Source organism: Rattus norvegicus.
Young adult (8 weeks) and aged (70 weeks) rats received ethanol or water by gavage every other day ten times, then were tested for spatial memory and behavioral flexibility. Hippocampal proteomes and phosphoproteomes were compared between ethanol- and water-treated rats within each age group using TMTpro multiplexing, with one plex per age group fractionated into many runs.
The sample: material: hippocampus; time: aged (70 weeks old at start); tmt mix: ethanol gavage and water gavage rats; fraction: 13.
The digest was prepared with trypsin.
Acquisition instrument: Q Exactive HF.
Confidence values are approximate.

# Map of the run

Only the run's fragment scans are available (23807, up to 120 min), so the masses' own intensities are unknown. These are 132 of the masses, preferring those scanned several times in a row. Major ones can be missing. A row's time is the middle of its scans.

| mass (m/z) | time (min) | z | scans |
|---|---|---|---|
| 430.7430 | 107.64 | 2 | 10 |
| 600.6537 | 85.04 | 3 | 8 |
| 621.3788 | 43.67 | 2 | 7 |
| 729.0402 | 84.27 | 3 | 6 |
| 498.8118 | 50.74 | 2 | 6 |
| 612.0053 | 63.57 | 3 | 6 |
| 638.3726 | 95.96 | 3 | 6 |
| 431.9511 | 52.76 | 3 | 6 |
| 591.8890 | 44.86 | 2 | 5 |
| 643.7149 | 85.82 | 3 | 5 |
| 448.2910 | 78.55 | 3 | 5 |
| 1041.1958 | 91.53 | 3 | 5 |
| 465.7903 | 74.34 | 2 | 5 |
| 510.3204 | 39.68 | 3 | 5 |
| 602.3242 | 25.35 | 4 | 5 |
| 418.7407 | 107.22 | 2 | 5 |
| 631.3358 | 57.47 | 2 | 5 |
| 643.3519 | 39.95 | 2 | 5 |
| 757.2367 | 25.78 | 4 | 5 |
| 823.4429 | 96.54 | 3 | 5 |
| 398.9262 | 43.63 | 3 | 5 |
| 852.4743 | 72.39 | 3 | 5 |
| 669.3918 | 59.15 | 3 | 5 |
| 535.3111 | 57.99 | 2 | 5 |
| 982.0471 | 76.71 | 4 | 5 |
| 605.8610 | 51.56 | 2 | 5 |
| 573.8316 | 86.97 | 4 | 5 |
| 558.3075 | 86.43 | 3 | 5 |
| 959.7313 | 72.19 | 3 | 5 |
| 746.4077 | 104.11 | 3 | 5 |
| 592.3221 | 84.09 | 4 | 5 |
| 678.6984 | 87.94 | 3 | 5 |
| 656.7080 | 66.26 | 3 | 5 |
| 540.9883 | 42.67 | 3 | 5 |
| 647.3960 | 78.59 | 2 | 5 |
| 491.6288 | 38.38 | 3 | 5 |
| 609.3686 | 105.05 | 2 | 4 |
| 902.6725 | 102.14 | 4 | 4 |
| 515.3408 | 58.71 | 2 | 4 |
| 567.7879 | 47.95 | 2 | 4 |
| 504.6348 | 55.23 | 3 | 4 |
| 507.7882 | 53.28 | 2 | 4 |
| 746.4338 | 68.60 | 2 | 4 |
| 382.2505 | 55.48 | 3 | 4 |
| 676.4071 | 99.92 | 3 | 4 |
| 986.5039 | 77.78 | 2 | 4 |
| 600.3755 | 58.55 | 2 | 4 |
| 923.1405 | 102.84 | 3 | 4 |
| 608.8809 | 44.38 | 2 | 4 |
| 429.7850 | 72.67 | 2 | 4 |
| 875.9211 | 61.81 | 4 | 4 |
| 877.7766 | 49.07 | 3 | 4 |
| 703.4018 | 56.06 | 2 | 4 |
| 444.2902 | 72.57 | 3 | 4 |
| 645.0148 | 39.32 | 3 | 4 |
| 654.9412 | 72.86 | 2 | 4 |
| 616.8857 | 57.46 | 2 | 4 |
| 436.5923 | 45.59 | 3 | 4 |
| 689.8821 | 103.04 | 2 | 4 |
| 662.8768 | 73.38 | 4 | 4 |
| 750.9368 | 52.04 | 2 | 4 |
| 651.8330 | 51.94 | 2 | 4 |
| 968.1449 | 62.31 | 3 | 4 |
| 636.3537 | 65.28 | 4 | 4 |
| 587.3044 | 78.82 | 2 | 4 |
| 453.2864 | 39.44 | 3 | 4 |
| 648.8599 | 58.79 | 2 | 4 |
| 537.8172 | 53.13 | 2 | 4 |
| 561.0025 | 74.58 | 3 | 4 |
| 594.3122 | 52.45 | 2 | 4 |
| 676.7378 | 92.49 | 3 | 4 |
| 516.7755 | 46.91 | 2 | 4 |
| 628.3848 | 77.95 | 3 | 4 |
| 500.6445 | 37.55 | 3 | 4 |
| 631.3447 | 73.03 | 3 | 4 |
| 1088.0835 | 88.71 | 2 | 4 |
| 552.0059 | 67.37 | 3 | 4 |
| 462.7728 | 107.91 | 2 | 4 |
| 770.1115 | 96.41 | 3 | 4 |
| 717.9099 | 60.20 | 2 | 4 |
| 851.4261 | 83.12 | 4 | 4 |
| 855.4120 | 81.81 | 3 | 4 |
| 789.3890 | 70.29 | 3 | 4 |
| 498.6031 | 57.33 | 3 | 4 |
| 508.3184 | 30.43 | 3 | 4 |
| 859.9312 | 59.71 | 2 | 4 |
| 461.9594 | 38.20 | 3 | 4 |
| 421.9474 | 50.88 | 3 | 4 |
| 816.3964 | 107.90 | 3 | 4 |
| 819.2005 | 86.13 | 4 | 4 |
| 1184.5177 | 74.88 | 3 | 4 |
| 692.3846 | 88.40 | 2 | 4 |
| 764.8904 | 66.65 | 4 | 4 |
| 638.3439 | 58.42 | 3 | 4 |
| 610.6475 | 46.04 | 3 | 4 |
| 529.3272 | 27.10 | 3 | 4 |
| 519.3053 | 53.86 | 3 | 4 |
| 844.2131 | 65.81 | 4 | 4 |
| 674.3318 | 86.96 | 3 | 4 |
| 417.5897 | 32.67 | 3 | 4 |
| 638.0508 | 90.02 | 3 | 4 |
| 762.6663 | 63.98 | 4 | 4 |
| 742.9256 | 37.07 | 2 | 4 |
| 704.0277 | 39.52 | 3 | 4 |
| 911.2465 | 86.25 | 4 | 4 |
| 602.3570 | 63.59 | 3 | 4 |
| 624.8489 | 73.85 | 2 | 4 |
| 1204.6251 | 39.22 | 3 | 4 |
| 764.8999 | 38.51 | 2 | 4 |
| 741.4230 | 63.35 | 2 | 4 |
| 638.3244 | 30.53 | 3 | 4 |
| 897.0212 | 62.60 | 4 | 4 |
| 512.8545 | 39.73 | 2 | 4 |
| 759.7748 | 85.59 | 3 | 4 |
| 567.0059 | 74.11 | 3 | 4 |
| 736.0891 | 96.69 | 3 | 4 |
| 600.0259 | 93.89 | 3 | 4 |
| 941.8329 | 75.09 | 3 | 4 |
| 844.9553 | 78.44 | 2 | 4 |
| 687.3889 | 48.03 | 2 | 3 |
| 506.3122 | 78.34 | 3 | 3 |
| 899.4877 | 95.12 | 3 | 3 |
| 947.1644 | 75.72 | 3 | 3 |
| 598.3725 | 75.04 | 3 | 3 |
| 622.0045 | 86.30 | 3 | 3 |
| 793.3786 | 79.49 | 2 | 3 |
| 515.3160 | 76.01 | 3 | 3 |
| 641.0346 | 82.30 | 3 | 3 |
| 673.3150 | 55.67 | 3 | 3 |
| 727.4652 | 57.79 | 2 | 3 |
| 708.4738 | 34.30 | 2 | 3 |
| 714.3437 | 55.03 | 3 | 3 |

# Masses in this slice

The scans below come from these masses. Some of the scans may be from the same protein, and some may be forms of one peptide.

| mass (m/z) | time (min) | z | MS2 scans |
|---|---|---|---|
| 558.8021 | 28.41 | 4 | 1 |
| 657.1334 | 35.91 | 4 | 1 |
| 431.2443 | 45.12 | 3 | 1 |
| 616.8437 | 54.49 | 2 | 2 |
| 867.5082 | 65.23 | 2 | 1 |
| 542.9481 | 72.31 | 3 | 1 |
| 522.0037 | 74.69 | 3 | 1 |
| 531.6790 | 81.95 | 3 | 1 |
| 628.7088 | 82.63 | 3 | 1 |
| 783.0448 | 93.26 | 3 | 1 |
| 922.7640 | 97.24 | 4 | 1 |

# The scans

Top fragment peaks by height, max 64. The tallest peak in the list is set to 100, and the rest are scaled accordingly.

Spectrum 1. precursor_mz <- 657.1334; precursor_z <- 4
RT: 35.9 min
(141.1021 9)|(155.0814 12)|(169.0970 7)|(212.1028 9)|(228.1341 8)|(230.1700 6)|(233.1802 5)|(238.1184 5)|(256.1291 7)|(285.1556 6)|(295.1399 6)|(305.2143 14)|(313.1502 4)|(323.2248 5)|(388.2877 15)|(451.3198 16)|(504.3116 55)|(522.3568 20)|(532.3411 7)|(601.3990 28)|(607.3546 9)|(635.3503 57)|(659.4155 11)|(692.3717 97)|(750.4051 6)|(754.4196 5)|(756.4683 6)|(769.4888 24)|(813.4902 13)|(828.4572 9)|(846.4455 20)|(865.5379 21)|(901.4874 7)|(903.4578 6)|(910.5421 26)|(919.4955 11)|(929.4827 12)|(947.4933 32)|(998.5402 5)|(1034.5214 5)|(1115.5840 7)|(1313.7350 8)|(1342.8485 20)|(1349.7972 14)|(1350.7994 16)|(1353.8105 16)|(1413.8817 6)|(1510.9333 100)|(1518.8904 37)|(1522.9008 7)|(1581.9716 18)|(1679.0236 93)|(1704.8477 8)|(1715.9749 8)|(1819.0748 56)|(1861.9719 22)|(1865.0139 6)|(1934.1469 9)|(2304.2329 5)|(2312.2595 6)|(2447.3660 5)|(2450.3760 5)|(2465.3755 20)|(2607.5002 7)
Proposed peptides: {"[+304.2071]-QAMGPGTPAPAK[+304.2071]PGPHAK[+304.2071]": "near certain"}
Peak annotations: 1510.9333 y9+; 692.3717 b4+; 1679.0236 y11+; 635.3503 b3+; 1819.0748 y13-H2O+; 504.3116 b2+; 947.4933 b7+; 601.3990 int. PAK[+304.2071]; 910.5421 y6+; 769.4888 int. PAPAK[+304.2071]; 846.4455 b6+; 1342.8485 y7+; 522.3568 y2+; 1581.9716 y10+; 451.3198 y1+; 305.2143 intact tag; 813.4902 y5+; 155.0814 int. GP; 929.4827 b7-H2O+; 659.4155 y3+; 919.4955 a7+; 607.3546 a3+; 212.1028 int. GPG; 1934.1469 y14+; 141.1021 int. PA-CO; 1715.9749 b12+; 169.0970 int. PA; 256.1291 int. PGT; 1115.5840 b9+; 1413.8817 y8+; 756.4683 y4+; 238.1184 int. PGT-H2O; 313.1502 int. GPGT

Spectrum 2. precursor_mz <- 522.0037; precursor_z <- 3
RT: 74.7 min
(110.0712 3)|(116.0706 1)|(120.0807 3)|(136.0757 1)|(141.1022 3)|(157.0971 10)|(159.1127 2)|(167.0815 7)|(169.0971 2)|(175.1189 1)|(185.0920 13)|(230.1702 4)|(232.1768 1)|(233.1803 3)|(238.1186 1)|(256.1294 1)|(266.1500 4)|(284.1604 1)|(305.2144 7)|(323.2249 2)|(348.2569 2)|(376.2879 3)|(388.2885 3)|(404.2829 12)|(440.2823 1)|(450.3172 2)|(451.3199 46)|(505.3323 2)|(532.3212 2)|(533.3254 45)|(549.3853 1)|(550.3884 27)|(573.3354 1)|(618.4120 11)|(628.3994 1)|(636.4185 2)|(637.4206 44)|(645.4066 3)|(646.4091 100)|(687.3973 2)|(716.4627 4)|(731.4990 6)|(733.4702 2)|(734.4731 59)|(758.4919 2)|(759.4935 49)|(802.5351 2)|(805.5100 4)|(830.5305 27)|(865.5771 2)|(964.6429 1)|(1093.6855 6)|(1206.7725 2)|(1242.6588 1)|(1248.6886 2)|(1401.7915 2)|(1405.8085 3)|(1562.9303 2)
Proposed peptides: {"[+304.2071]-VELLAPSVK[+304.2071]": "near certain"}
Peak annotations: 646.4091 b3+; 734.4731 y4+; 759.4935 b4+; 451.3199 y1+; 533.3254 b2+; 637.4206 y3+; 550.3884 y2+; 830.5305 b5+; 185.0920 int. PS; 404.2829 b1+; 618.4120 a3+; 157.0971 int. PS-CO; 167.0815 int. PS-H2O; 305.2144 intact tag; 731.4990 a4+; 805.5100 y5+; 716.4627 y4-H2O+; 266.1500 int. PSV-H2O; 376.2879 a1+; 141.1022 int. AP-CO; 169.0971 int. AP; 505.3323 a2+; 802.5351 a5+; 628.3994 b3-H2O+; 284.1604 int. PSV; 238.1186 int. APS-H2O; 256.1294 int. APS

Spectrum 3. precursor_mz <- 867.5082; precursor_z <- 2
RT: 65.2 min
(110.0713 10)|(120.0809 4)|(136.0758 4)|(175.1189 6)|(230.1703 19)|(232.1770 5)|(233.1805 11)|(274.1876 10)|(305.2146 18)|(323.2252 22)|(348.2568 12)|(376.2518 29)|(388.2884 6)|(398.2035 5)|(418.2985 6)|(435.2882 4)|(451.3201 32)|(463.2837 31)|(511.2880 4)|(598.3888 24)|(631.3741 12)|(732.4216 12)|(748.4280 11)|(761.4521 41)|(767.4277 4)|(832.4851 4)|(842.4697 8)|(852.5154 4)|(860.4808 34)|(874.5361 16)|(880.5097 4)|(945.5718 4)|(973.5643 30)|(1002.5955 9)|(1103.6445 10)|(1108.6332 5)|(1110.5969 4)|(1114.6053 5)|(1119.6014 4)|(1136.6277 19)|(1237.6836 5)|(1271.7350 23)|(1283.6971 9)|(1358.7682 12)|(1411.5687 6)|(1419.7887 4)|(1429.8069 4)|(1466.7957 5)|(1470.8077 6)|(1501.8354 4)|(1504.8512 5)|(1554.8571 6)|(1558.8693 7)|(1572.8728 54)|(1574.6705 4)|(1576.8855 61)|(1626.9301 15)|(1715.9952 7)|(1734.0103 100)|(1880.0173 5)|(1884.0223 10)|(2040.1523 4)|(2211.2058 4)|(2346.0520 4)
Proposed peptides: {"[+304.2071]-ASPATQIYFK[+304.2071]": "near certain"}
Peak annotations: 1734.0103 parent+; 761.4521 y3+; 860.4808 b6+; 451.3201 y1+; 463.2837 b2+; 973.5643 b7+; 376.2518 b1+; 598.3888 y2+; 1271.7350 y8+; 1136.6277 b8+; 305.2146 intact tag; 874.5361 y4+; 348.2568 a1+; 1358.7682 y9+; 732.4216 b5+; 631.3741 b4+; 1103.6445 y6+; 1283.6971 b9+; 1002.5955 y5+; 842.4697 b6-H2O+; 1108.6332 a8+; 398.2035 int. PATQ; 435.2882 a2+; 1119.6014 b8-NH3+; 945.5718 a7+; 120.0809 immonium F; 511.2880 int. PATQI; 136.0758 immonium Y; 832.4851 a6+

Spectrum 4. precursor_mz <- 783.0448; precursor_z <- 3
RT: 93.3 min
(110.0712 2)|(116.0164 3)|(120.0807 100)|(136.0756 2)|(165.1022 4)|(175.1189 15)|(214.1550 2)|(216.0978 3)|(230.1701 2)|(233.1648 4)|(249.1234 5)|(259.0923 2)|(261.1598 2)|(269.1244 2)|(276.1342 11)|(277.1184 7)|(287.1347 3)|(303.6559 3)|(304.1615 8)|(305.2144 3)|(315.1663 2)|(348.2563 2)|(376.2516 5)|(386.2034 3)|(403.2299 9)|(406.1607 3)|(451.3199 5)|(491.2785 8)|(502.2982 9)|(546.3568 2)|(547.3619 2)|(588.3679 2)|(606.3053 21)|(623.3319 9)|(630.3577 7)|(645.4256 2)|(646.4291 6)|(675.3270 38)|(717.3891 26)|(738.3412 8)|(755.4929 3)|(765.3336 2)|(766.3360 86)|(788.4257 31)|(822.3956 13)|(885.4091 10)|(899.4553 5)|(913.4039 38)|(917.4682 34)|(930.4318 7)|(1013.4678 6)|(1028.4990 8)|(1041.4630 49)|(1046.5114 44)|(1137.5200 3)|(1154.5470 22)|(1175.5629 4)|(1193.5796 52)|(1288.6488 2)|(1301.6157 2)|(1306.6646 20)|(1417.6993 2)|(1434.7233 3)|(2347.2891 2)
Proposed peptides: {"[+304.2071]-ADDC[+57.0215]FQLFEEASQVVER": "near certain"}
Peak annotations: 120.0807 immonium F; 766.3360 b4+; 1193.5796 y10+; 1041.4630 b6+; 1046.5114 y9+; 913.4039 b5+; 917.4682 y8+; 788.4257 y7+; 717.3891 y6+; 1154.5470 b7+; 606.3053 b3+; 1306.6646 y11+; 175.1189 y1+; 276.1342 int. FQ; 885.4091 a5+; 403.2299 y3+; 502.2982 y4+; 738.3412 a4+; 1028.4990 y9-H2O+; 304.1615 y2+; 491.2785 b2+; 277.1184 int. FE; 630.3577 y5+; 1013.4678 a6+; 899.4553 y8-H2O+; 376.2516 b1+; 249.1234 int. FE-CO; 1175.5629 y10-H2O+; 233.1648 int. LF-CO; 287.1347 y2-NH3+; 1434.7233 y12+; 406.1607 int. FEE; 216.0978 int. SQ; 1137.5200 b7-NH3+; 386.2034 y3-NH3+; 305.2144 intact tag; 1301.6157 b8+; 1417.6993 y12-NH3+; 259.0923 int. EE; 261.1598 int. LF; 348.2563 a1+; 1288.6488 y11-H2O+; 315.1663 int. SQV

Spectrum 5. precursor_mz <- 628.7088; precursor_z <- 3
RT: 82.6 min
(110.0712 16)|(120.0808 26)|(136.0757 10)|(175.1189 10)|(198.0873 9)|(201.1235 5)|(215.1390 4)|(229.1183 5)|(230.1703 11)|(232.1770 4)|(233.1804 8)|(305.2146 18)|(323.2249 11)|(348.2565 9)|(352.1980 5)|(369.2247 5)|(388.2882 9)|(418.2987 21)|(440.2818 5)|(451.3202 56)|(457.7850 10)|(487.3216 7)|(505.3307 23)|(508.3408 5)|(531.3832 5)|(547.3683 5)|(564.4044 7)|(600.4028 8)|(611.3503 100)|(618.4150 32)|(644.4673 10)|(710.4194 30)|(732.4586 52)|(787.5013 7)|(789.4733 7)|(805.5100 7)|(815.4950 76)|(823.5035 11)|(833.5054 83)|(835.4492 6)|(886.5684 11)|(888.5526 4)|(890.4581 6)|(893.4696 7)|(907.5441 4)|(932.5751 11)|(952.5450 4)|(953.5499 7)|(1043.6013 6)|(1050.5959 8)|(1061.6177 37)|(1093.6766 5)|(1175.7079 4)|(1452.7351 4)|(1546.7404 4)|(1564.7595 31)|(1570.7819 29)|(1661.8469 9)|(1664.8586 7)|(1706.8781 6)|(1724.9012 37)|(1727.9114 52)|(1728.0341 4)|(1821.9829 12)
Proposed peptides: {"[+304.2071]-LSLNTVELVC[+57.0215]K[+304.2071]": "near certain"}
Peak annotations: 611.3503 y2+; 833.5054 b5+; 815.4950 b5-H2O+; 451.3202 y1+; 732.4586 b4+; 1061.6177 b7+; 618.4150 b3+; 710.4194 y3+; 505.3307 b2+; 418.2987 b1+; 305.2146 intact tag; 932.5751 b6+; 823.5035 y4+; 600.4028 b3-H2O+; 805.5100 a5+; 487.3216 b2-H2O+; 1043.6013 b7-H2O+; 229.1183 int. VE; 201.1235 int. SL; 952.5450 y5+

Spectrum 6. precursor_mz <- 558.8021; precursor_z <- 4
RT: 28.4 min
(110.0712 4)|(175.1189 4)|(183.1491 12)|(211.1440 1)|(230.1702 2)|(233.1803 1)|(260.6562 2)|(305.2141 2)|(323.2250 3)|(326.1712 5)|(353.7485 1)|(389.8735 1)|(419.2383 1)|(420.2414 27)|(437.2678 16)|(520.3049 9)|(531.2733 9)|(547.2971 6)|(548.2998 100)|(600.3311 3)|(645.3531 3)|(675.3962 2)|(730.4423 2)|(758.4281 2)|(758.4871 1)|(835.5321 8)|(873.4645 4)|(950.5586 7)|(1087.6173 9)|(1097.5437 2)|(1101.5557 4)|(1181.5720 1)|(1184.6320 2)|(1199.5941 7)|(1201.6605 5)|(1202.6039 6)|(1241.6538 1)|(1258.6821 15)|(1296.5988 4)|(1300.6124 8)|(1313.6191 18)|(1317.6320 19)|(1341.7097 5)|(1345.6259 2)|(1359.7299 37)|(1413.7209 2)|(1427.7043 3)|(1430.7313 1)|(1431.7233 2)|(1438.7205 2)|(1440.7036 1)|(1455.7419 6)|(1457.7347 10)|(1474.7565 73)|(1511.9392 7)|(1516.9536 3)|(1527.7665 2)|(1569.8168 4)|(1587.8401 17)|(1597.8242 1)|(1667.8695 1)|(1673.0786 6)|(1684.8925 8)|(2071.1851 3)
Proposed peptides: {"[+304.2071]-DQPIDTGNHDEVK[+304.2071]R": "near certain"}
Peak annotations: 548.2998 b2+; 1474.7565 y10+; 1359.7299 y9+; 420.2414 b1+; 1587.8401 y11+; 1258.6821 y8+; 183.1491 int. PI-CO; 1457.7347 y10-NH3+; 1087.6173 y6+; 531.2733 b2-NH3+; 520.3049 a2+; 835.5321 y4+; 1684.8925 y12+; 950.5586 y5+; 1201.6605 y7+; 1341.7097 y9-H2O+; 326.1712 int. PID; 175.1189 y1+; 873.4645 b5+; 1569.8168 y11-H2O+; 110.0712 immonium H; 645.3531 b3+; 305.2141 intact tag; 1184.6320 y7-NH3+; 353.7485 y3++; 1241.6538 y8-NH3+; 211.1440 int. PI; 1667.8695 y12-NH3+

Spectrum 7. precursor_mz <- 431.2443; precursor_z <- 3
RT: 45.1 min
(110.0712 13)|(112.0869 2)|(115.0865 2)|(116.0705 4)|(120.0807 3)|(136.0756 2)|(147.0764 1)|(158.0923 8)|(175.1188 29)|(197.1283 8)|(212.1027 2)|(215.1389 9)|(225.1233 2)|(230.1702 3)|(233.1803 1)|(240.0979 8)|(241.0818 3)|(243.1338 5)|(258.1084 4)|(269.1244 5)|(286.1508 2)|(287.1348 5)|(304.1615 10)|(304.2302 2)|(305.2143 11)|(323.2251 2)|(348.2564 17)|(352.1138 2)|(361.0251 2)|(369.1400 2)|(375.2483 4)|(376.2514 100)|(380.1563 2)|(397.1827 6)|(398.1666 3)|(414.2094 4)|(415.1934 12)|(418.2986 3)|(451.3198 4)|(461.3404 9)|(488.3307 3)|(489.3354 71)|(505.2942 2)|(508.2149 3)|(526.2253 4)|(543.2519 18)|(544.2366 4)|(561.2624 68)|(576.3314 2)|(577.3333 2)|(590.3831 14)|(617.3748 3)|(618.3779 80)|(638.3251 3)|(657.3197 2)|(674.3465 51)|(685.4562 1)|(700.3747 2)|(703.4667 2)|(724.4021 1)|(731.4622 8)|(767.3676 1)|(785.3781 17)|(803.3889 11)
Proposed peptides: {"[+304.2071]-ALELEQER": "near certain"}
Peak annotations: 376.2514 b1+; 618.3779 b3+; 489.3354 b2+; 561.2624 y4+; 674.3465 y5+; 175.1188 y1+; 543.2519 y4-H2O+; 348.2564 a1+; 785.3781 y6-H2O+; 590.3831 a3+; 415.1934 y3-NH3+; 803.3889 y6+; 305.2143 intact tag; 304.1615 y2+; 461.3404 a2+; 215.1389 int. LE-CO; 731.4622 b4+; 158.0923 y1-NH3+; 240.0979 int. EQ-H2O; 243.1338 int. LE; 287.1348 y2-NH3+; 258.1084 int. EQ; 414.2094 y3-H2O+; 544.2366 y4-NH3+; 657.3197 y5-NH3+; 286.1508 y2-H2O+; 112.0869 immonium R-NH3; 703.4667 a4+; 225.1233 int. LE-H2O

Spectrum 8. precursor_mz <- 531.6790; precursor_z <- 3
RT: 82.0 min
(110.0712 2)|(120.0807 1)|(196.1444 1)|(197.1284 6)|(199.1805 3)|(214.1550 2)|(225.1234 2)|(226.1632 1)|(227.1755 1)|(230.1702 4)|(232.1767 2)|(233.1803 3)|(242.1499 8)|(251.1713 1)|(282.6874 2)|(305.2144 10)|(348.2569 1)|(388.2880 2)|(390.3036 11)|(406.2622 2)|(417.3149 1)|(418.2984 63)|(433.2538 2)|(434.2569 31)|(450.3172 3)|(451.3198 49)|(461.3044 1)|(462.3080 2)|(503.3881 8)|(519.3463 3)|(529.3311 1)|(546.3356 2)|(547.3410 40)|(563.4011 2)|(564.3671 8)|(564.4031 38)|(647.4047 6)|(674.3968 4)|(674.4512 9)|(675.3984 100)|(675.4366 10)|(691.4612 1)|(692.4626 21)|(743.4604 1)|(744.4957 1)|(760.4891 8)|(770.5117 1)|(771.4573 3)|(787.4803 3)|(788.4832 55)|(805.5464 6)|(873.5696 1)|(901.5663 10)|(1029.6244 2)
Proposed peptides: {"[+304.2071]-EIQLLQLK[+304.2071]": "near certain"}
Peak annotations: 675.3984 b3+; 788.4832 b4+; 451.3198 y1+; 547.3410 b2+; 564.4031 y2+; 434.2569 b1+; 692.4626 y3+; 901.5663 b5+; 675.4366 y3-NH3+; 305.2144 intact tag; 674.4512 y3-H2O+; 242.1499 int. IQ; 760.4891 a4+; 647.4047 a3+; 805.5464 y4+; 199.1805 int. LL-CO; 519.3463 a2+; 771.4573 b4-NH3+; 406.2622 a1+; 214.1550 int. IQ-CO; 1029.6244 b6+; 227.1755 int. LL; 529.3311 b2-H2O+; 873.5696 a5+; 226.1632 y1++

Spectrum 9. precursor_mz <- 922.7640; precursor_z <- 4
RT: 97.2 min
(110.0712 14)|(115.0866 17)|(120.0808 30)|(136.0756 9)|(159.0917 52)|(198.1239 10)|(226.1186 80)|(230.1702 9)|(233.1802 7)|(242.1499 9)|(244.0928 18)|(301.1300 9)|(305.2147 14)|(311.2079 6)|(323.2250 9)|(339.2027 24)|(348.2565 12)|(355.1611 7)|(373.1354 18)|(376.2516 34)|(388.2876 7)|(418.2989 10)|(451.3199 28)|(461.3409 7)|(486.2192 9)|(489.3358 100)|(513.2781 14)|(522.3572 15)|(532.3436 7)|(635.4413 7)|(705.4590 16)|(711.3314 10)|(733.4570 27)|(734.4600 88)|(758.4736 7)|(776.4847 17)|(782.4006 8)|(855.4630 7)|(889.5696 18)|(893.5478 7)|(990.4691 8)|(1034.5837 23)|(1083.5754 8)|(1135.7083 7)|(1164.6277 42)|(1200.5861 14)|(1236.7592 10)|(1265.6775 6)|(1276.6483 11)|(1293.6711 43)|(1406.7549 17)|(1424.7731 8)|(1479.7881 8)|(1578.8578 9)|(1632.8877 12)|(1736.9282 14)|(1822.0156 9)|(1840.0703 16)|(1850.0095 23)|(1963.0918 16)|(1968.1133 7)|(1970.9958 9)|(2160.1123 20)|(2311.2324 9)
Proposed peptides: {"[+304.2071]-NIPGNSAVVEHGVTGLLFSNPQEFIQLAK[+304.2071]": "very likely"}
Peak annotations: 120.0808 immonium F; 451.3199 y1+; 1850.0095 b16+; 1963.0918 b17+; 522.3572 y2+; 110.0712 immonium H; 1736.9282 b15+; 305.2147 intact tag; 1822.0156 y13-NH3+; 1578.8578 b13+; 2311.2324 b20+; 1479.7881 b12+; 532.3436 b2+; 635.4413 y3+

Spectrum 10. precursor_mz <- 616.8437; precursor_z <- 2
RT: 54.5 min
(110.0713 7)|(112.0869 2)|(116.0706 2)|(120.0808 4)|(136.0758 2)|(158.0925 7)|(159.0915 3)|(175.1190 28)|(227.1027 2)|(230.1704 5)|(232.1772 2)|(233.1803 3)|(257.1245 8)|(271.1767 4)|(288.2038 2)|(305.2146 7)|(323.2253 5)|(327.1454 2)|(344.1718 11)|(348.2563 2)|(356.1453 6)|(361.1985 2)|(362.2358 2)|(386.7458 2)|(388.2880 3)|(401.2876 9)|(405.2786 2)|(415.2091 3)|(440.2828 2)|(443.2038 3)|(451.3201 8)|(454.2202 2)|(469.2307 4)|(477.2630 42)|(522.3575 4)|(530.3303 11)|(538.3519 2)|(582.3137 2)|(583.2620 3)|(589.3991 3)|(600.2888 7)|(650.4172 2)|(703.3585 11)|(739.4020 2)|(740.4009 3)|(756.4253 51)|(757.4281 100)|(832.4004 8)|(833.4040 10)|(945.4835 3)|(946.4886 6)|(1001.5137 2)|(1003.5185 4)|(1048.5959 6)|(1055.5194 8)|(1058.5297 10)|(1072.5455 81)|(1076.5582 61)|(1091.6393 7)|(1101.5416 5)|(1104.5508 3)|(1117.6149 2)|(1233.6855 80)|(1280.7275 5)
Proposed peptides: {"[+304.2071]-GDPEELLR": "near certain"}
Peak annotations: 756.4253 y6+; 477.2630 b2+; 175.1190 y1+; 530.3303 y4+; 703.3585 b4+; 401.2876 y3+; 832.4004 b5+; 305.2146 intact tag; 158.0925 y1-NH3+; 356.1453 int. PEE; 469.2307 int. PEEL; 271.1767 y2-NH3+; 945.4835 b6+; 112.0869 immonium R-NH3; 739.4020 y6-NH3+; 582.3137 int. PEELL; 362.2358 b1+; 288.2038 y2+

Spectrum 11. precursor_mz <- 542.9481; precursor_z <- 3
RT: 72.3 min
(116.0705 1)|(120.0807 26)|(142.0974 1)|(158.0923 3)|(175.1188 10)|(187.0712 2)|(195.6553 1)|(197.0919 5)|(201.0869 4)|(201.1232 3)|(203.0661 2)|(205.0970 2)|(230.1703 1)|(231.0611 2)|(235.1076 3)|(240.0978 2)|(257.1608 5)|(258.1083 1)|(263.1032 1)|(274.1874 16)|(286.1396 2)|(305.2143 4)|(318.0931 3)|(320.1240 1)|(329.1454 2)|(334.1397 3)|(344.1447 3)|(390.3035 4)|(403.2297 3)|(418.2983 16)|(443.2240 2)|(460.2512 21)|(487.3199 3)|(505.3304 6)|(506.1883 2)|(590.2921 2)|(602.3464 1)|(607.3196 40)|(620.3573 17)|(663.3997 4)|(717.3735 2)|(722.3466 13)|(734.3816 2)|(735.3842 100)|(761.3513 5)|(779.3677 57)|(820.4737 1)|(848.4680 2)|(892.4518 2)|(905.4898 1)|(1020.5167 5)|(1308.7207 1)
Proposed peptides: {"[+304.2071]-LSDDIGDFGEVR": "near certain"}
Peak annotations: 735.3842 b4+; 779.3677 y7+; 607.3196 y5+; 120.0807 immonium F; 460.2512 y4+; 620.3573 b3+; 274.1874 y2+; 418.2983 b1+; 722.3466 y6+; 175.1188 y1+; 505.3304 b2+; 1020.5167 b7+; 761.3513 y7-H2O+; 257.1608 y2-NH3+; 305.2143 intact tag; 390.3035 a1+; 235.1076 int. DF-CO; 334.1397 int. FGE; 344.1447 int. DDI; 487.3199 b2-H2O+; 158.0923 y1-NH3+; 318.0931 int. SDD; 403.2297 y3+; 717.3735 b4-H2O+; 892.4518 y8+; 203.0661 int. SD; 187.0712 int. GE; 590.2921 y5-NH3+; 848.4680 b5+; 443.2240 y4-NH3+; 231.0611 int. DD; 286.1396 int. DIG; 205.0970 int. FG; 320.1240 int. GDF; 602.3464 b3-H2O+; 263.1032 int. DF; 820.4737 a5+; 905.4898 b6+

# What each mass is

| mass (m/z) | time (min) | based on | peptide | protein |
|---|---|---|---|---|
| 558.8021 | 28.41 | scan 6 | [+304.2071]-DQPIDTGNHDEVK[+304.2071]R | Syne1 |
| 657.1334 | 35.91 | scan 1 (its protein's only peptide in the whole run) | [+304.2071]-QAMGPGTPAPAK[+304.2071]PGPHAK[+304.2071] | Cacna1i (rests on one peptide) |
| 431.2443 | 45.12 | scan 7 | [+304.2071]-ALELEQER | Msn |
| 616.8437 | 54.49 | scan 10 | [+304.2071]-GDPEELLR | Syne1 |
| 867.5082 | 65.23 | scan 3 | [+304.2071]-ASPATQIYFK[+304.2071] | Unc5c |
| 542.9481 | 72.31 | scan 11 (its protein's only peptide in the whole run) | [+304.2071]-LSDDIGDFGEVR | Slc6a9 (rests on one peptide) |
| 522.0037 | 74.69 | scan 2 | [+304.2071]-VELLAPSVK[+304.2071] | Syne1 |
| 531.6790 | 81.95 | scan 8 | [+304.2071]-EIQLLQLK[+304.2071] | Syne1 |
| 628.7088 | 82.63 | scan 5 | [+304.2071]-LSLNTVELVC[+57.0215]K[+304.2071] | Unc5c |
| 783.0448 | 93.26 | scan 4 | [+304.2071]-ADDC[+57.0215]FQLFEEASQVVER | Syne1 |
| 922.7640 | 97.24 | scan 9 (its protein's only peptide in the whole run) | [+304.2071]-NIPGNSAVVEHGVTGLLFSNPQEFIQLAK[+304.2071] | Glt1d1 (rests on one peptide) |

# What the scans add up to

- Scans 2, 4, 6, 8 and 10: 5 peptides of Spectrin repeat containing nuclear envelope protein 1 (Syne1, A0ABK0LEP2). These scans cover residues 944-951, 1142-1155, 1834-1850, 2888-2896 and 3623-3630 of its 8820 residues.
- Scans 3 and 5: 2 peptides of Netrin receptor UNC5C (Unc5c, Q761X5). These scans cover residues 85-94 and 786-796 of its 931 residues.